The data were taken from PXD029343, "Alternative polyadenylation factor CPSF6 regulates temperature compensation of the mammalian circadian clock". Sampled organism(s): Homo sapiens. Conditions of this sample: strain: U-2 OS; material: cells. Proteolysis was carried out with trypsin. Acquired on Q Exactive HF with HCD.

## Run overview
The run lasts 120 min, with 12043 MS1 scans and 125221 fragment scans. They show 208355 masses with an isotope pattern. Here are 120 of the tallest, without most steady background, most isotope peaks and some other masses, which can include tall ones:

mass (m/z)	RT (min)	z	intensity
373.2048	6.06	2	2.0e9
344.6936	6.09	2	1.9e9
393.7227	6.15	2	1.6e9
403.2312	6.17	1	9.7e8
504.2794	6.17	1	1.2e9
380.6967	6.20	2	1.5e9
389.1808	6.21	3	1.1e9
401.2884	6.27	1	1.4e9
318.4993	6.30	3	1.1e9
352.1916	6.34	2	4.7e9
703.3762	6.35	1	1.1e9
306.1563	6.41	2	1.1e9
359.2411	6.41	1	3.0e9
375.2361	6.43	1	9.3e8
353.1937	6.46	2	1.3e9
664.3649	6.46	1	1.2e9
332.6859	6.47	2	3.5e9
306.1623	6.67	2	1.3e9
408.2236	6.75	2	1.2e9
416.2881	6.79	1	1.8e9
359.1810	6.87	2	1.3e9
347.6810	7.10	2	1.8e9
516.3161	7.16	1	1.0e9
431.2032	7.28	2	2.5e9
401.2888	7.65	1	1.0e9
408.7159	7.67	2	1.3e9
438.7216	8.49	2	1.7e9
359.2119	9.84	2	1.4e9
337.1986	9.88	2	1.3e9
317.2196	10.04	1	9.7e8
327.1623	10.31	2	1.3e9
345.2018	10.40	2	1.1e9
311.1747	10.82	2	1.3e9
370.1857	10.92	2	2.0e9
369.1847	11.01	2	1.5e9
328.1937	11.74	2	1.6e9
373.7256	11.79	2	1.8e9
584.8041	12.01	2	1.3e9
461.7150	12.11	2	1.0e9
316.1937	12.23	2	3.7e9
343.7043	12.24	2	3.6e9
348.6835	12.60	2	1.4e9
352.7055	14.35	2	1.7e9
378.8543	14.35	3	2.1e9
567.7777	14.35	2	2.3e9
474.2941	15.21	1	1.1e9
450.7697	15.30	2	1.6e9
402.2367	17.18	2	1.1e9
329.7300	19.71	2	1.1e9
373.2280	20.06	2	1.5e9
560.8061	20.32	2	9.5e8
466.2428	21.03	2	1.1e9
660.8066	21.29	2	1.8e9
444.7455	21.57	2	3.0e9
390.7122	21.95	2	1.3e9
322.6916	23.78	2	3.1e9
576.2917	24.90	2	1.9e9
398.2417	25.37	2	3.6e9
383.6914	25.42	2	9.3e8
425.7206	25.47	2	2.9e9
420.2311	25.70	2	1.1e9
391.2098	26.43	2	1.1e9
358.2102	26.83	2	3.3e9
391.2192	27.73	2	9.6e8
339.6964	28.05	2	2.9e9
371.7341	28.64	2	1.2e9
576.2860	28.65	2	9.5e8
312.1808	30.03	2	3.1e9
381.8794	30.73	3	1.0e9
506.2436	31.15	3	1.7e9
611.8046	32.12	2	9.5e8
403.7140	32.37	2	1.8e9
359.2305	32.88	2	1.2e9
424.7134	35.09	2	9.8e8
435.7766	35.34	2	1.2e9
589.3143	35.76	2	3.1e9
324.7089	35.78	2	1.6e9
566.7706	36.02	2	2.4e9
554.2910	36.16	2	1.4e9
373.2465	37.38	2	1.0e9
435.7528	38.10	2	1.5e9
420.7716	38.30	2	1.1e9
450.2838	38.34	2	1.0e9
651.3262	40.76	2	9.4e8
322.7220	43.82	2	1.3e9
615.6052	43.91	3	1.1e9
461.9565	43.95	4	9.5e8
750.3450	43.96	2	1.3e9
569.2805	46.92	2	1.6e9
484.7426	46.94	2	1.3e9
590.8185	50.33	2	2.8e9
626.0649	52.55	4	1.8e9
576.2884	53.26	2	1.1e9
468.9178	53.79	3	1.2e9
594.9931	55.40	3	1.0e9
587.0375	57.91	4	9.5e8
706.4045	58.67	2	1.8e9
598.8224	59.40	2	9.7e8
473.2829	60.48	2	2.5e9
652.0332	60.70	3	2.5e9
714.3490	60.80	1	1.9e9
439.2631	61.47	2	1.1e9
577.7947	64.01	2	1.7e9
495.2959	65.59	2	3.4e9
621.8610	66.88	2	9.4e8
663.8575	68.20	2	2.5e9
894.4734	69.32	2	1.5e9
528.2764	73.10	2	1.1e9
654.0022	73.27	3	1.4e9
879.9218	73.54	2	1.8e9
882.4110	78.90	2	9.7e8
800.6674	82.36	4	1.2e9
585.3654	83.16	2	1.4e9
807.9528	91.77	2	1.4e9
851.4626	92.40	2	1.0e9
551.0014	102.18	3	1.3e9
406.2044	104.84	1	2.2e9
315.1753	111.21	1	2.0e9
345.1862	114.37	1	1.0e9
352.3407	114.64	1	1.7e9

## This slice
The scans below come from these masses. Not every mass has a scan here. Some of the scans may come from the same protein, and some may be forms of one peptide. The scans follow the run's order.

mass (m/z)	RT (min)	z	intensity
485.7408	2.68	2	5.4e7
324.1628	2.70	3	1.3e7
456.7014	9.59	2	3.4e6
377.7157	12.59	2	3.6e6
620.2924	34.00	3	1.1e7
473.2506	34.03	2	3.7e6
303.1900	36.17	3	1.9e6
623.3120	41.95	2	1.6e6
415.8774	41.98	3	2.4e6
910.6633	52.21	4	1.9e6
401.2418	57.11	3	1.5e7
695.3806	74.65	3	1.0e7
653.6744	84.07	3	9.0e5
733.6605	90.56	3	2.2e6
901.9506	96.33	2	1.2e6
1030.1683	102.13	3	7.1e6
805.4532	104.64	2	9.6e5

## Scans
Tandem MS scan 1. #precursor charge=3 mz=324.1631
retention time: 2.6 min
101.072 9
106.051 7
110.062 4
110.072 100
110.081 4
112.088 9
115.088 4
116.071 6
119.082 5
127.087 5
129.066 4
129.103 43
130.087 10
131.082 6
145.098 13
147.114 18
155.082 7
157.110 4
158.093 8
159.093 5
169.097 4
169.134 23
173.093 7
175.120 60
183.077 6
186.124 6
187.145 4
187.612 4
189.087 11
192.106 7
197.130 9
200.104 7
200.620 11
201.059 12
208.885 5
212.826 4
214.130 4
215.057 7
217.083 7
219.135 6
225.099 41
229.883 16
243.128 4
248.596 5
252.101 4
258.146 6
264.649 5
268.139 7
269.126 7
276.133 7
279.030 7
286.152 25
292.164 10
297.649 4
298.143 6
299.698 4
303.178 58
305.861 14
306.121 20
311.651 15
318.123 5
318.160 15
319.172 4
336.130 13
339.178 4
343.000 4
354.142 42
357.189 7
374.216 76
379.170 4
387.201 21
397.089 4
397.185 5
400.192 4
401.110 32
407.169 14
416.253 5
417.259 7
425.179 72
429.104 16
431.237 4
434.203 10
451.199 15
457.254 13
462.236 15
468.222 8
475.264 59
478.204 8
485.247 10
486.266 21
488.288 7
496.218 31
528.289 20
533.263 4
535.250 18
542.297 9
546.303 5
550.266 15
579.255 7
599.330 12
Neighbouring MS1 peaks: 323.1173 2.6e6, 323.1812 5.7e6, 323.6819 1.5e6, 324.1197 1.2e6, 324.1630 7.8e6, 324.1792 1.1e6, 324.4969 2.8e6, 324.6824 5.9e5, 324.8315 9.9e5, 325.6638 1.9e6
Top hit: HSEAATAQR, 99%
Matched peaks:
175.12	y1
303.18	y2
374.22	y3
187.61	y3^2+
475.26	y4
546.30	y5
225.10	b2
354.14	b3
425.18	b4
496.22	b5
157.11	y1-18
158.09	y1-17
286.15	y2-17
357.19	y3-17
457.25	y4-18
528.29	y5-18
264.65	y5-18^2+
599.33	y6-18
336.13	b3-18
407.17	b4-18
478.20	b5-18
579.26	b6-18
397.19	a4
468.22	a5
318.16	prec-18^3+
145.10	int AT-28
155.08	int AT-18
173.09	int AT
189.09	int SE-28
200.10	int AQ
217.08	int SE
101.07	Imm-Q
110.07	Imm-H
112.09	Imm-R-17

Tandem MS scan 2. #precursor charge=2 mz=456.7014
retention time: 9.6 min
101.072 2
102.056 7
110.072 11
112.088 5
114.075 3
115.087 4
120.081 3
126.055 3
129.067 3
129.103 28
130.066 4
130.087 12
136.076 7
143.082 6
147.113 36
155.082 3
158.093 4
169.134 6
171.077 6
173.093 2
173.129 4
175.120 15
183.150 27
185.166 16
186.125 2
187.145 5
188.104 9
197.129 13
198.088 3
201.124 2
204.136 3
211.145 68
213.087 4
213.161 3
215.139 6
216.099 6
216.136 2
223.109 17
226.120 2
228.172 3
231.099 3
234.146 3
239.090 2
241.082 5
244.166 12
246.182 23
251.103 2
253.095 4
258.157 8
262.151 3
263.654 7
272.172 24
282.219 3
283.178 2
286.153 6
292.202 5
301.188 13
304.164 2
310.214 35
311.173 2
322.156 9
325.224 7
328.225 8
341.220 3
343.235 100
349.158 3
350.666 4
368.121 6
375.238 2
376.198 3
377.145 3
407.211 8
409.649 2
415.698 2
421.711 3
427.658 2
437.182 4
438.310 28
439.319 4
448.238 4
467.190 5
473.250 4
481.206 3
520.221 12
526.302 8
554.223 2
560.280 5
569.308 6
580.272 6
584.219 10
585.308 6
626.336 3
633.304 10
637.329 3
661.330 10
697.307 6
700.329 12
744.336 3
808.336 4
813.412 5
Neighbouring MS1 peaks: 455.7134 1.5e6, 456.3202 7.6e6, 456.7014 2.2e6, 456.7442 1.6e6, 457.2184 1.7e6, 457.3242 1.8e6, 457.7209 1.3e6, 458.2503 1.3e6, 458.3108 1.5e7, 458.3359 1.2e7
Top hit: NTLM[Oxidation]DM[Oxidation]R, 90%
Matched peaks:
175.12	y1
322.16	y2
437.18	y3
584.22	y4
697.31	y5
349.16	y5^2+
216.10	b2
158.09	y1-17
258.16	y2-64
520.22	y4-64
633.30	y5-64
198.09	b2-18
311.17	b3-18
188.10	a2
301.19	a3
112.09	Imm-R-17

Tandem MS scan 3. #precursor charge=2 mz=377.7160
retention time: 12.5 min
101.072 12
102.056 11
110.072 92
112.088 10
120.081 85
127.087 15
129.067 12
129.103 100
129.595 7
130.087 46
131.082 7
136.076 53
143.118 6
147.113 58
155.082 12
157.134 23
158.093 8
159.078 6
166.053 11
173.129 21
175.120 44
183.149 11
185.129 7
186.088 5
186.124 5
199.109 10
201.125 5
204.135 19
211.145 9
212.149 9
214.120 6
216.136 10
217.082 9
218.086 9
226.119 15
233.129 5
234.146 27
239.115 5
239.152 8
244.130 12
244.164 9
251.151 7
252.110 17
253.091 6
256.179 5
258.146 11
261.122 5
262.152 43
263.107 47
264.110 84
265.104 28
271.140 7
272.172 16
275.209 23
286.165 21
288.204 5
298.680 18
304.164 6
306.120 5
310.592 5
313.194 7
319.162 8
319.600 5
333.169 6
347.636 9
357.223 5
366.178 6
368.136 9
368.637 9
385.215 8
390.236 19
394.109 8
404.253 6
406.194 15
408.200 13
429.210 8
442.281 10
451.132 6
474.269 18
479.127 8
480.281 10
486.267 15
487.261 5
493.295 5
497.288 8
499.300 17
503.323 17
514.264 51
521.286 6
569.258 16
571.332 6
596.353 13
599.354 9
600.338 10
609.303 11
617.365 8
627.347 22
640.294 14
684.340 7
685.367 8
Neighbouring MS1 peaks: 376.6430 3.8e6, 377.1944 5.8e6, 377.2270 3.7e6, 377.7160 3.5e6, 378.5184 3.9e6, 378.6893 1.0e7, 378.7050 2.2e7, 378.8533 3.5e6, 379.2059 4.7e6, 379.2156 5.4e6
Top hit: HNVGLSK, 99%
Matched peaks:
147.11	y1
234.15	y2
404.25	y4
503.32	y5
617.37	y6
252.11	b2
408.20	b4
521.29	b5
129.10	y1-18
130.09	y1-17
216.14	y2-18
599.35	y6-18
600.34	y6-17
333.17	b3-18
110.07	Imm-H

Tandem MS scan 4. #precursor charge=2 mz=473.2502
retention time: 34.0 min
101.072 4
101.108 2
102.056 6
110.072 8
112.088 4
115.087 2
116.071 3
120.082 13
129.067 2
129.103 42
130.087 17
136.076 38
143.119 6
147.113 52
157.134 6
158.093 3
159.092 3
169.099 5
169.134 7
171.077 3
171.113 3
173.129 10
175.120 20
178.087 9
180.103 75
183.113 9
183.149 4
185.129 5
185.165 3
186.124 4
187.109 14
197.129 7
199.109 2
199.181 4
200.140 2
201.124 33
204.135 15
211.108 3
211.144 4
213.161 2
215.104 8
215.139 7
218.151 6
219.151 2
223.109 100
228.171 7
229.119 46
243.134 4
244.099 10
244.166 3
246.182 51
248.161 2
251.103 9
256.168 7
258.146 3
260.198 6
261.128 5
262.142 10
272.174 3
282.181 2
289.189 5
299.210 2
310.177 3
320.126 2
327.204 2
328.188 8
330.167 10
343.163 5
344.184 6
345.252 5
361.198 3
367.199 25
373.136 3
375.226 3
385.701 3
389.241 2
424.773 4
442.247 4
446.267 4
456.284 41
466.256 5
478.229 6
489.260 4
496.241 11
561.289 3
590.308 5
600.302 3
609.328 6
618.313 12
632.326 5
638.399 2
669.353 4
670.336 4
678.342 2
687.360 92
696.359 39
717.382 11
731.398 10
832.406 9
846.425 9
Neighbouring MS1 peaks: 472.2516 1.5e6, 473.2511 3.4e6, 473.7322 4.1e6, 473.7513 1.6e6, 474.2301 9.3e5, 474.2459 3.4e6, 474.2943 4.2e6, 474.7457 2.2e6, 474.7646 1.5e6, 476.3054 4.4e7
Top hit: VDVDQLEK, 90%
Matched peaks:
147.11	y1
389.24	y3
632.33	y5
731.40	y6
846.43	y7
215.10	b2
670.34	b6
129.10	y1-18
130.09	y1-17
258.15	y2-18
187.11	a2
101.07	Imm-Q
101.11	Imm-K
102.06	Imm-E

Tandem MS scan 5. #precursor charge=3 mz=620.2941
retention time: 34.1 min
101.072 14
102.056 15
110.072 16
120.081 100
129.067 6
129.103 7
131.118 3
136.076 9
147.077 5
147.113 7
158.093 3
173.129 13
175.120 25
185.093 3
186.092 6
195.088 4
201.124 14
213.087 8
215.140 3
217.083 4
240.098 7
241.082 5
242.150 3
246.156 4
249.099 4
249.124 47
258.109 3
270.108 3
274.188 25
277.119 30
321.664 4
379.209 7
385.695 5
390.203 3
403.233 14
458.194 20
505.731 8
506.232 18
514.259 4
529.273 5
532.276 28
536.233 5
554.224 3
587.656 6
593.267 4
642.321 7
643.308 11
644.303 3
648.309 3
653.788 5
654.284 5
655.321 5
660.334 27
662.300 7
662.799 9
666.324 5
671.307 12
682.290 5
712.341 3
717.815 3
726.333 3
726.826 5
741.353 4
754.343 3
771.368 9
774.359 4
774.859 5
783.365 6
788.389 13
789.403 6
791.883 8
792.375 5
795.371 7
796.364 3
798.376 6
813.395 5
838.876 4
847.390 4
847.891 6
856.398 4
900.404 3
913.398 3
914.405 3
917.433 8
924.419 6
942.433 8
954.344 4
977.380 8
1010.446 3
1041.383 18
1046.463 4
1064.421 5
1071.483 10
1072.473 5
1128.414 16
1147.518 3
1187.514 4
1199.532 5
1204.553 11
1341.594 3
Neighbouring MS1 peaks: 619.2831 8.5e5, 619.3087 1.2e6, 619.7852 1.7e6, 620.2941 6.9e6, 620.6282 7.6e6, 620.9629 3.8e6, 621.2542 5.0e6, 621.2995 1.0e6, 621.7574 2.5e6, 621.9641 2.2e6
Top hit: FELQHGTEEQQEEVR, 99%
Matched peaks:
175.12	y1
274.19	y2
403.23	y3
532.28	y4
660.33	y5
788.39	y6
917.43	y7
1046.46	y8
1147.52	y9
1204.55	y10
1341.59	y11
671.31	y11^2+
791.88	y13^2+
856.40	y14^2+
277.12	b2
390.20	b3
655.32	b5
712.34	b6
813.40	b7
942.43	b8
1071.48	b9
536.23	b9^2+
1199.53	b10
158.09	y1-17
514.26	y4-18
642.32	y5-18
643.31	y5-17
321.66	y5-18^2+
771.37	y6-17
385.70	y6-18^2+
900.40	y7-17
1187.51	y10-17
662.30	y11-18^2+
662.80	y11-17^2+
726.33	y12-18^2+
726.83	y12-17^2+
783.37	y13-17^2+
847.39	y14-18^2+
847.89	y14-17^2+
795.37	b7-18
796.36	b7-17
924.42	b8-18
249.12	a2
195.09	int HG
240.10	int EQ-18
242.15	int LQ
258.11	int EQ
379.21	int LQH
101.07	Imm-Q
102.06	Imm-E
110.07	Imm-H
120.08	Imm-F

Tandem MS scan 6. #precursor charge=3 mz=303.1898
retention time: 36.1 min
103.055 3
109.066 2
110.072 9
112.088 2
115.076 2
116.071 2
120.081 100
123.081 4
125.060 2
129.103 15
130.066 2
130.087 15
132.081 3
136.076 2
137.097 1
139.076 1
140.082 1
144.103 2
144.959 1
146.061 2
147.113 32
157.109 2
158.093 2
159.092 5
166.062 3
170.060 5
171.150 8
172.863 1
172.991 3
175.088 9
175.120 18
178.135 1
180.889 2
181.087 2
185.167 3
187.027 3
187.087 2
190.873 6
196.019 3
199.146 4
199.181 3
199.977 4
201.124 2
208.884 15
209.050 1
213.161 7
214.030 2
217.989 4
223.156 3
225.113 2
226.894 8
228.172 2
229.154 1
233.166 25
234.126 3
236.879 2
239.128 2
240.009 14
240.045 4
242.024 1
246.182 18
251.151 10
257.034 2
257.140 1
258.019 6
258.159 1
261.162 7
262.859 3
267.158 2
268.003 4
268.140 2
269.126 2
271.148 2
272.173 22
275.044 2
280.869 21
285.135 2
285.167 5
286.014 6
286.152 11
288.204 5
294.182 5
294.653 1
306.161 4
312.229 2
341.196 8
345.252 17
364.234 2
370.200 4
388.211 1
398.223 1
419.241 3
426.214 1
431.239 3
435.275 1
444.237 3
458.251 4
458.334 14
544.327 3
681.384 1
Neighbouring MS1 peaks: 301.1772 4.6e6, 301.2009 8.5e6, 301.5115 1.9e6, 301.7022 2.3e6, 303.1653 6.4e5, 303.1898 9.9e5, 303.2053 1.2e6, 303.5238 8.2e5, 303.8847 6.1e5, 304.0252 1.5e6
Top hit: LLHLHFK, 95%
Matched peaks:
147.11	y1
294.18	y2
431.24	y3
544.33	y4
681.38	y5
341.20	y5^2+
364.23	b3
129.10	y1-18
130.09	y1-17
199.18	a2
388.21	int HLH
110.07	Imm-H
120.08	Imm-F

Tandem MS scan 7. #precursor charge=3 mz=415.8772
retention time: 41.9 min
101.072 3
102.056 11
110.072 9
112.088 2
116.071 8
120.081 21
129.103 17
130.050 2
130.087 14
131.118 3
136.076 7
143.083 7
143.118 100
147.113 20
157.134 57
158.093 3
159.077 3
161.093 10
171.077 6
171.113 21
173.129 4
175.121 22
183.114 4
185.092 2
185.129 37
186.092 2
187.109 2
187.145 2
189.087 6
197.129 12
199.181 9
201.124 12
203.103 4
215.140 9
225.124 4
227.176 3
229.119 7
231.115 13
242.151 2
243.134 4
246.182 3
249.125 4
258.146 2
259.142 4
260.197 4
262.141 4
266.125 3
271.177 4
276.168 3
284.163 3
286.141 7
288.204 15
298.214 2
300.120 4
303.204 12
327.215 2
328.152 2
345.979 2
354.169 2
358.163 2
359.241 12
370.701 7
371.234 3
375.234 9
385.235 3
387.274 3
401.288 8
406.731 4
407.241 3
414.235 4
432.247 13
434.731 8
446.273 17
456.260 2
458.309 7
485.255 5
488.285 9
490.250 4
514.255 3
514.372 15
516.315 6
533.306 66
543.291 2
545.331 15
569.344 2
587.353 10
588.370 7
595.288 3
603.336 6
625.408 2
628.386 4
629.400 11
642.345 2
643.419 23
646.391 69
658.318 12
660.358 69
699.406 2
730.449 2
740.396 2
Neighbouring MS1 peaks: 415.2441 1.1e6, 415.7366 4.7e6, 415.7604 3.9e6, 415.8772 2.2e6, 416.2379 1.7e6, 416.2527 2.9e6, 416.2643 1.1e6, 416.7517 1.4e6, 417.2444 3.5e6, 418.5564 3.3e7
Top hit: EFTGAHIDIDK, 90%
Matched peaks:
147.11	y1
262.14	y2
490.25	y4
603.34	y5
740.40	y6
370.70	y6^2+
434.73	y8^2+
485.26	y9^2+
129.10	y1-18
130.09	y1-17
102.06	a1
249.13	a2
110.07	Imm-H
120.08	Imm-F

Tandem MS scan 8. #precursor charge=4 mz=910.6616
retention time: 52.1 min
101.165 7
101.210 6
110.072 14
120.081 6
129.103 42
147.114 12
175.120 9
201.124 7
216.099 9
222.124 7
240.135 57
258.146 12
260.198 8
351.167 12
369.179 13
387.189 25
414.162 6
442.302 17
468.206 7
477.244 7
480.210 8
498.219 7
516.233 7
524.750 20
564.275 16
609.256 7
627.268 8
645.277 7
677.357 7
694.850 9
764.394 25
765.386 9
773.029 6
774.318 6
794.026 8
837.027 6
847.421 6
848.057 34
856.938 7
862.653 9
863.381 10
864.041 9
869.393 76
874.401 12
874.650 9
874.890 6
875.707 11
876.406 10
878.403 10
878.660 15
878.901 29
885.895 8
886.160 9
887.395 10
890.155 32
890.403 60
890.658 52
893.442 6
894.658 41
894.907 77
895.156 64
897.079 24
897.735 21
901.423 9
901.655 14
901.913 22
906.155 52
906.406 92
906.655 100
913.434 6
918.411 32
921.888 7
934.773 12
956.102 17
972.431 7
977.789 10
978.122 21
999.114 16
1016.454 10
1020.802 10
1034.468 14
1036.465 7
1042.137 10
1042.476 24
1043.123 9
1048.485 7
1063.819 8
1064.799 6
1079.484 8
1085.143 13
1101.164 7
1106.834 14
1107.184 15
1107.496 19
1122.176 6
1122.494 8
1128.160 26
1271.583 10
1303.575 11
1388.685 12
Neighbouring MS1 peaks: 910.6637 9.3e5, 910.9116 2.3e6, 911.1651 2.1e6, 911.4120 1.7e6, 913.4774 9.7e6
Top hit: EKEEEELFPESERPEM[Oxidation]LSEQEHM[Oxidation]SISGSSAR, 99%
Matched peaks:
175.12	y1
477.24	y5
564.28	y6
677.36	y7
764.39	y8
1048.49	y10
524.75	y10^2+
794.03	y21^3+
837.03	y22^3+
1303.58	y23^2+
869.39	y23^3+
918.41	y24^3+
956.10	y25^3+
999.11	y26^3+
1042.14	y27^3+
1085.14	y28^3+
1128.16	y29^3+
878.40	y30^4+
258.15	b2
387.19	b3
516.23	b4
645.28	b5
774.32	b6
887.40	b7
1034.47	b8
1271.58	y23-64^2+
240.14	b2-18
369.18	b3-18
498.22	b4-18
627.27	b5-18
1016.45	b8-18
894.66	prec-64^4+
906.16	prec-18^4+
906.41	prec-17^4+
110.07	Imm-H
120.08	Imm-F
878.66	y30^4+ M+1
894.91	prec-64^4+ M+1
895.16	prec-64^4+ M+2
906.66	prec-17^4+ M+1
1042.48	y27^3+ M+1

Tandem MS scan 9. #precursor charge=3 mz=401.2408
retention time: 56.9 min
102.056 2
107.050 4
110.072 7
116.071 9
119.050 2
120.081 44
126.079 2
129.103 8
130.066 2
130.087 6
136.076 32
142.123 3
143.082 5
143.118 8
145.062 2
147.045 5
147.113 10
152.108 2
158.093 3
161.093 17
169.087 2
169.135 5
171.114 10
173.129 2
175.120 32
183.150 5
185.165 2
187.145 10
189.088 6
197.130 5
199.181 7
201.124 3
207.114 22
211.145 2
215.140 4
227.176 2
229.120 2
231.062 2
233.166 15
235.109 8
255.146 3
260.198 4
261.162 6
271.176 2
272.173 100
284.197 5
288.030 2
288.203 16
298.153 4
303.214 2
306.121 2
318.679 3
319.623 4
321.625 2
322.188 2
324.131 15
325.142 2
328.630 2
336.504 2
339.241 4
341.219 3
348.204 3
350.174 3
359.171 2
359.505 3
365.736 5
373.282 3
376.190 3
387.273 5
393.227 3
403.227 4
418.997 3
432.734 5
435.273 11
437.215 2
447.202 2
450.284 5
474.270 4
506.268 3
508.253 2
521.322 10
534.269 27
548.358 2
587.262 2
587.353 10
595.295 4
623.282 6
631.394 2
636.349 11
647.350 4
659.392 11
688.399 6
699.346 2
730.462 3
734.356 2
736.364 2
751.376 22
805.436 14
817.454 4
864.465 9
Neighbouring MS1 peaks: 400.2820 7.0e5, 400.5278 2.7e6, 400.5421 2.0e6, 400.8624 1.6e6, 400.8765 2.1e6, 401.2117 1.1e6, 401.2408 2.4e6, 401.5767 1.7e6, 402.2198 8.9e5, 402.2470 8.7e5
Top hit: LGLIPIHADPR, 60%
Matched peaks:
175.12	y1
272.17	y2
595.30	y5
298.15	y5^2+
805.44	y7
171.11	b2
284.20	b3
158.09	y1-17
255.15	y2-17
143.12	a2
322.19	int IHA
324.13	int HAD
348.20	int PIH
437.22	int IHAD
534.27	int PIHAD
110.07	Imm-H

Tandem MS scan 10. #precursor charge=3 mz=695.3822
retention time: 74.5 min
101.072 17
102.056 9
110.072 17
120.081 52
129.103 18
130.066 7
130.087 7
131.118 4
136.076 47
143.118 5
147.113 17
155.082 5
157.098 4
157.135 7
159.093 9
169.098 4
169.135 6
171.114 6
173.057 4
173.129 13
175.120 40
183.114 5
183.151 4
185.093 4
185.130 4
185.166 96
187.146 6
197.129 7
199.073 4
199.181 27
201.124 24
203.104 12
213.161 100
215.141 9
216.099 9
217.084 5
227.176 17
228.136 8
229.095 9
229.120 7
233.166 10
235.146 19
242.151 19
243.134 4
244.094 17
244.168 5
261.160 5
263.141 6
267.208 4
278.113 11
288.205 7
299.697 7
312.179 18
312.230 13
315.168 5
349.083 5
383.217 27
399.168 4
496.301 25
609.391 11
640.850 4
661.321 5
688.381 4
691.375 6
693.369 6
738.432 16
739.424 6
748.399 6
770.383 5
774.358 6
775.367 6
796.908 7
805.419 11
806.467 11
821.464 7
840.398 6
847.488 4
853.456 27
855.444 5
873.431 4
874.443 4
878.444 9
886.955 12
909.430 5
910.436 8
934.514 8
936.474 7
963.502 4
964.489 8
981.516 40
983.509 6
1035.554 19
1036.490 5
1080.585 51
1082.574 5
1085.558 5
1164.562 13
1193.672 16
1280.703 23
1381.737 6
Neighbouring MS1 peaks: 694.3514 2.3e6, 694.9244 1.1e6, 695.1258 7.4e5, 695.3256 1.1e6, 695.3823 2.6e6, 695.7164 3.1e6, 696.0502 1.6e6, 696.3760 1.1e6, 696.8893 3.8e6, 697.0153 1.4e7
Top hit: VLVYNNTSIVQDEILAHR, 99%
Matched peaks:
175.12	y1
312.18	y2
383.22	y3
496.30	y4
609.39	y5
738.43	y6
853.46	y7
981.52	y8
1080.59	y9
1193.67	y10
1280.70	y11
640.85	y11^2+
691.38	y12^2+
748.40	y13^2+
805.42	y14^2+
886.96	y15^2+
213.16	b2
312.23	b3
963.50	y8-18
964.49	y8-17
796.91	y14-17^2+
878.44	y15-17^2+
185.17	a2
157.14	int LA-28
173.13	int SI-28
183.11	int SI-18
185.13	int LA
199.18	int IL-28
201.12	int SI
215.14	int EI-28
216.10	int NT
227.18	int IL
228.14	int VQ
229.10	int NN
235.15	int VY-28
243.13	int EI
244.09	int QD
263.14	int VY
278.11	int YN
101.07	Imm-Q
102.06	Imm-E
110.07	Imm-H
136.08	Imm-Y

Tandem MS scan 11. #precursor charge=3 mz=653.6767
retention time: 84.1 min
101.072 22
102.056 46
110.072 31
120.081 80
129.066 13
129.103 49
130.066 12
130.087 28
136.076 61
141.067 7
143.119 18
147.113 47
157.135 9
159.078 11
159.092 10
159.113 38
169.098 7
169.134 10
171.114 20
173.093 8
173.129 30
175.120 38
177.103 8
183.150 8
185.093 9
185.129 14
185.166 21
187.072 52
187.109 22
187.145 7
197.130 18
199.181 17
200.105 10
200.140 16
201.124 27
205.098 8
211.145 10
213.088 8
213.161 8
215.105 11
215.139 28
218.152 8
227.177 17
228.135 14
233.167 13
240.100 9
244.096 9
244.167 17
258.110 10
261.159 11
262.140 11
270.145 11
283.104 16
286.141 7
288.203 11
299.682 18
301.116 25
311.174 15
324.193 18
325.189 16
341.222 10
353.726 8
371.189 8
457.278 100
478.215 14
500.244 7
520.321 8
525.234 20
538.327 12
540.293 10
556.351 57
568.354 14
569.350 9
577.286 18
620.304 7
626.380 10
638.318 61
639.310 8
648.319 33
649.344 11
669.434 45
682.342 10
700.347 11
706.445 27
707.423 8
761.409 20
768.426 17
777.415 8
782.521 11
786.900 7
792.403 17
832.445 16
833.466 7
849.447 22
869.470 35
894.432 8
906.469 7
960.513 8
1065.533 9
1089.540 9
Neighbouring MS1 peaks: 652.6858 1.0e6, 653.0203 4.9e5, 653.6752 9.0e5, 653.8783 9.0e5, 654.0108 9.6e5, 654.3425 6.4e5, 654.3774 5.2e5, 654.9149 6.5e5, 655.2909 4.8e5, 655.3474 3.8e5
Top hit: SPLSDSILGEQALAVTDDK, 90%
Matched peaks:
147.11	y1
262.14	y2
478.22	y4
577.29	y5
648.32	y6
761.41	y7
832.45	y8
960.51	y9
1089.54	y10
185.09	b2
500.24	b5
700.35	b7
129.10	y1-18
130.09	y1-17
682.34	b7-18
101.07	Imm-Q
102.06	Imm-E

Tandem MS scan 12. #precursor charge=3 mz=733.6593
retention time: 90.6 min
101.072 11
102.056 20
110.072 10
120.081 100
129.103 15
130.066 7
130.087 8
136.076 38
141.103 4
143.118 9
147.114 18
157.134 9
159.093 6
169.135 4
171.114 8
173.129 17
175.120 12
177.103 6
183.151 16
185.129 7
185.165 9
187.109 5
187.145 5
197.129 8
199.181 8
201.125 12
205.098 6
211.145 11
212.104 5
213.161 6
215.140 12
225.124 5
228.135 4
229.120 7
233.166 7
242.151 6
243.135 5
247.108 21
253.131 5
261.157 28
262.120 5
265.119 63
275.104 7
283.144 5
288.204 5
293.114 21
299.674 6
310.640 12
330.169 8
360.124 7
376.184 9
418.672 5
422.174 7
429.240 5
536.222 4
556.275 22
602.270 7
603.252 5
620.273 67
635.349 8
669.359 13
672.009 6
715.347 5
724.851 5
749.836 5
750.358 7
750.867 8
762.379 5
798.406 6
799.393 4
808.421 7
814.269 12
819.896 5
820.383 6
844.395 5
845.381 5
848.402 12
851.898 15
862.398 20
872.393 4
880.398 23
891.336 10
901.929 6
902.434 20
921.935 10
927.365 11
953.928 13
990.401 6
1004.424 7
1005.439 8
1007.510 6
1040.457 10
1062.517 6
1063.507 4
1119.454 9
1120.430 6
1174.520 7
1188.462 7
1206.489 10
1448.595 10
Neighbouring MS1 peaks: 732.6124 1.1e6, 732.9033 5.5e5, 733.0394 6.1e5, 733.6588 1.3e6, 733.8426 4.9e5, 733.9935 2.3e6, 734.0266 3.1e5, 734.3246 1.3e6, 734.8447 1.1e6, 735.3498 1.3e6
Top hit: EYFGGFGEVESIELPM[Oxidation]DNK and a sodium ion in place of a proton (+21.982 Da), position not fixed by the fragments, 90%
Matched peaks:
147.11	y1
261.16	y2
376.18	y3
620.27	y5
310.64	y5^2+
862.40	y7
1062.52	y9
749.84	y13^2+
880.40	y16^2+
953.93	y17^2+
293.11	b2
129.10	y1-18
130.09	y1-17
556.28	y5-64
603.25	y5-17
669.36	y6-64
715.35	y6-18
798.41	y7-64
844.40	y7-18
845.38	y7-17
848.40	y16-64^2+
921.94	y17-64^2+
275.10	b2-18
422.17	b3-18
891.34	b8-18
990.40	b9-18
1448.60	b13-18
102.06	a1
265.12	a2
173.13	int SI-28
177.10	int FG-28
183.15	int LP-28
201.13	int SI
205.10	int FG
211.15	int LP
215.14	int IE-28
225.12	int IE-18
229.12	int VE
243.14	int IE
262.12	int FGG
330.17	int ESI
360.12	int PM[Oxidation]D
120.08	Imm-F
136.08	Imm-Y

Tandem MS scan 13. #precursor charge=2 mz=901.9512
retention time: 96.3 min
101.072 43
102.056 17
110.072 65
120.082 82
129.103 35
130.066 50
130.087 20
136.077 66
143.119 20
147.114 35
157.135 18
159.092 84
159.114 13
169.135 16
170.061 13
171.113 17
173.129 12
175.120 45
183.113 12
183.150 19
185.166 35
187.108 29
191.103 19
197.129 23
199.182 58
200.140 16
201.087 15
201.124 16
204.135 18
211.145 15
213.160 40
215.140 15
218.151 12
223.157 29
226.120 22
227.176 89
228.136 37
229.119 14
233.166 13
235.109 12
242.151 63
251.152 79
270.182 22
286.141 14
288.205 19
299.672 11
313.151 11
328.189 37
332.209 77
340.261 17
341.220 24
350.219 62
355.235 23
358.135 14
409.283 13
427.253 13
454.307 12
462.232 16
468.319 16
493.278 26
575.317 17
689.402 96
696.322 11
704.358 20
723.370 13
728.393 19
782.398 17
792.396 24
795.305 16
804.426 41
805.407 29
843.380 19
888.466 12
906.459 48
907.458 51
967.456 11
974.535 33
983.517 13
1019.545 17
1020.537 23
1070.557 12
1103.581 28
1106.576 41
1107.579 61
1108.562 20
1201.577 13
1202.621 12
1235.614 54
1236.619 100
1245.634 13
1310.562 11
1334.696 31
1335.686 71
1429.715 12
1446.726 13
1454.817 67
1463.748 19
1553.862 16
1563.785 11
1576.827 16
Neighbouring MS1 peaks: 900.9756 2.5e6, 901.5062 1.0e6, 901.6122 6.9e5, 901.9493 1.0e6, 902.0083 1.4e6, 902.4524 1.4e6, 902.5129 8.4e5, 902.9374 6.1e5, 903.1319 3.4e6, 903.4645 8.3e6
Top hit: WDQQYVIQLTSM[Oxidation]FK, 50%
Matched peaks:
147.11	y1
983.52	y8
1245.63	y10
129.10	y1-18
130.09	y1-17
101.07	Imm-Q
120.08	Imm-F
136.08	Imm-Y
159.09	Imm-W
Further peaks fit a co-eluting peptide: LLLQVESLTTELSAER, 2+, precursor 901.51. Ions: y1 175.12, b2 227.18, b3 340.26, y4 462.23, b4 468.32, y5 575.32, y6 704.36, y7 805.41, y10 1106.58, y11 1235.61

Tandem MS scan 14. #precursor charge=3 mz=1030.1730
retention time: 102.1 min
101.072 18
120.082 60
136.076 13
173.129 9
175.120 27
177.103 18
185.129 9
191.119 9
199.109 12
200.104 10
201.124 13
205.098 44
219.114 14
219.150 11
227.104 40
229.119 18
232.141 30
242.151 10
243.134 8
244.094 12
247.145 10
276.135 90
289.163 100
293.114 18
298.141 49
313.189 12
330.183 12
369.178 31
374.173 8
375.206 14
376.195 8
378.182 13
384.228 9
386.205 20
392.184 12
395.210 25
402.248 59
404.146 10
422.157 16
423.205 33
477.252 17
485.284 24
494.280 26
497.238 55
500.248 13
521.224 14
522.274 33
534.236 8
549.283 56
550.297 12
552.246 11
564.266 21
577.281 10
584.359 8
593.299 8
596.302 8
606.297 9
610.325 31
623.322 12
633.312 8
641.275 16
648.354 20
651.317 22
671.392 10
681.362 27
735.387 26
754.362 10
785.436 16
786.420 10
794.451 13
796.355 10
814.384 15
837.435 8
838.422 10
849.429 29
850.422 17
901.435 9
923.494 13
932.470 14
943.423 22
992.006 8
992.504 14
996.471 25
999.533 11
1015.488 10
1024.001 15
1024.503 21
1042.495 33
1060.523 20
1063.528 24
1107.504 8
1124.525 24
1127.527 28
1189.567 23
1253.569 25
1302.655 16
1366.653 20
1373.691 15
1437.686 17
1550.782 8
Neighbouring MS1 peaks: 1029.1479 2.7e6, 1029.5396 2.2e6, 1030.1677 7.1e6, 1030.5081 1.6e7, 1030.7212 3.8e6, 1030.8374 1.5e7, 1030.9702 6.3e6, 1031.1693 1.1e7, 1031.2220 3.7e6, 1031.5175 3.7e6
Top hit: GFAFVEYEVPEAAQLALEQM[Oxidation]NSVM[Oxidation]LGGR, 99%
Matched peaks:
175.12	y1
232.14	y2
289.16	y3
402.25	y4
549.28	y5
648.35	y6
735.39	y7
849.43	y8
996.47	y9
1124.53	y10
1253.57	y11
1366.65	y12
1437.69	y13
1550.78	y14
1024.00	y19^2+
205.10	b2
276.14	b3
423.21	b4
522.27	b5
651.32	b6
814.38	b7
943.42	b8
1042.50	b9
485.28	y5-64
785.44	y8-64
932.47	y9-64
1060.52	y10-64
1107.50	y10-17
1189.57	y11-64
1302.66	y12-64
1373.69	y13-64
992.01	y19-64^2+
1015.49	y19-17^2+
633.31	b6-18
177.10	a2
395.21	a4
494.28	a5
623.32	a6
1024.50	prec-17^3+
185.13	int LA
191.12	int FA-28
199.11	int PE-28
200.10	int AQ
201.12	int VE-28
219.11	int FA
219.15	int FV-28
227.10	int PE
229.12	int VE
242.15	int QL
243.13	int LE
247.15	int FV
293.11	int EY
298.14	int PEA
313.19	int AQL
369.18	int PEAA
374.17	int VEY-18
384.23	int AAQL
392.18	int VEY
404.15	int EYE-18
422.16	int EYE
497.24	int PEAAQ
521.22	int VEYE
610.33	int PEAAQL
101.07	Imm-Q
120.08	Imm-F
136.08	Imm-Y
992.50	y19-64^2+ M+1

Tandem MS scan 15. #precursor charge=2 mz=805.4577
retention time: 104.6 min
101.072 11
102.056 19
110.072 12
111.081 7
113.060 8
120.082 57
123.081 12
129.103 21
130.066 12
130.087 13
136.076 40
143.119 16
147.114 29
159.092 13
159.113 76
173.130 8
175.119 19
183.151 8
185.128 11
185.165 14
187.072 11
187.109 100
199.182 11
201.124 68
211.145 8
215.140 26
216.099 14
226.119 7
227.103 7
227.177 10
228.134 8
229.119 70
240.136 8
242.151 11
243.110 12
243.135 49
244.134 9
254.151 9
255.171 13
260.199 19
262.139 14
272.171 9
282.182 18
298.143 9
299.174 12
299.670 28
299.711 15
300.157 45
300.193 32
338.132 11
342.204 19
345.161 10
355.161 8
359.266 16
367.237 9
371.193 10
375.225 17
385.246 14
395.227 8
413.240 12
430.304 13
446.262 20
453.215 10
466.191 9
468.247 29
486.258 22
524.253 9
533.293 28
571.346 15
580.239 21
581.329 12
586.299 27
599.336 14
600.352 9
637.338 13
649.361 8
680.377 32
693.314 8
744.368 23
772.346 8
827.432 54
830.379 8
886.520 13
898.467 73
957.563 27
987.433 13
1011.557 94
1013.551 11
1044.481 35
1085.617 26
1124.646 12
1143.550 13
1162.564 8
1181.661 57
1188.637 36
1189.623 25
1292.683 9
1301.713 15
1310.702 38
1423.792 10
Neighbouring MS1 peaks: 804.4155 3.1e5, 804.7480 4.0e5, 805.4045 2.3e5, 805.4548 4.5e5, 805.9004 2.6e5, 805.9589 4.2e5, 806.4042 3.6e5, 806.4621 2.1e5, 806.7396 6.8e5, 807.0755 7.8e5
Top hit: SVLEGIIAFFSALDK, 90%
Matched peaks:
147.11	y1
262.14	y2
375.23	y3
446.26	y4
533.29	y5
827.43	y7
898.47	y8
1011.56	y9
1124.65	y10
1181.66	y11
1310.70	y12
1423.79	y13
187.11	b2
300.19	b3
486.26	b5
599.34	b6
129.10	y1-18
130.09	y1-17
244.13	y2-18
1292.68	y12-18
282.18	b3-18
468.25	b5-18
581.33	b6-18
159.11	a2
571.35	a6
300.16	int LEG
342.20	int VLE
413.24	int LEGI
453.22	int AFFS
102.06	Imm-E
120.08	Imm-F

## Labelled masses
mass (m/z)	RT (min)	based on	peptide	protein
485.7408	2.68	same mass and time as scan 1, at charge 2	HSEAATAQR	HNRNPD
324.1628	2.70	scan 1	HSEAATAQR	HNRNPD
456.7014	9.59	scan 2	NTLM[Oxidation]DM[Oxidation]R	PRPF6
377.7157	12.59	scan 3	HNVGLSK	HNRNPD
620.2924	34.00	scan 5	FELQHGTEEQQEEVR	PRPF6
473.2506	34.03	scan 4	VDVDQLEK	CENPX
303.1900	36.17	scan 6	LLHLHFK	CENPX
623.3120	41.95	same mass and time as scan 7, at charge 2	EFTGAHIDIDK	ANKRD17
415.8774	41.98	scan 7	EFTGAHIDIDK	ANKRD17
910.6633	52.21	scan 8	EKEEEELFPESERPEM[Oxidation]LSEQEHM[Oxidation]SISGSSAR	PUF60
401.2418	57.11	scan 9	LGLIPIHADPR (uncertain)	POLR1C, if the peptide is right
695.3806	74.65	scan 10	VLVYNNTSIVQDEILAHR	POLR1C
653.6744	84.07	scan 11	SPLSDSILGEQALAVTDDK	TMEM132A
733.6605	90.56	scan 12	EYFGGFGEVESIELPM[Oxidation]DNK, carrying a sodium ion in place of a proton (+21.982 Da) at an undetermined site	HNRNPD
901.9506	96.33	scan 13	WDQQYVIQLTSM[Oxidation]FK (uncertain)	FANCI, if the peptide is right
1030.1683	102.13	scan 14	GFAFVEYEVPEAAQLALEQM[Oxidation]NSVM[Oxidation]LGGR	PUF60
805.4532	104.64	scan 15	SVLEGIIAFFSALDK	FANCI

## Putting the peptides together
- Scans 1, 3 and 12: 3 peptides of Heterogeneous nuclear ribonucleoprotein D0 (HNRNPD, Q14103). These scans cover residues 86-94, 200-218 and 245-251 of its 355 residues.
- Scans 2 and 5: 2 peptides of Pre-mRNA-processing factor 6 (PRPF6, O94906). These scans cover residues 248-254 and 884-898 of its 941 residues.
- Scans 4 and 6: 2 peptides of Centromere protein X (CENPX, A8MT69). These scans cover residues 18-24 and 65-72 of its 81 residues.
- Scans 8 and 14: 2 peptides of Poly(U)-binding-splicing factor PUF60 (PUF60, Q9UHX1). These scans cover residues 171-198 and 418-448 of its 559 residues.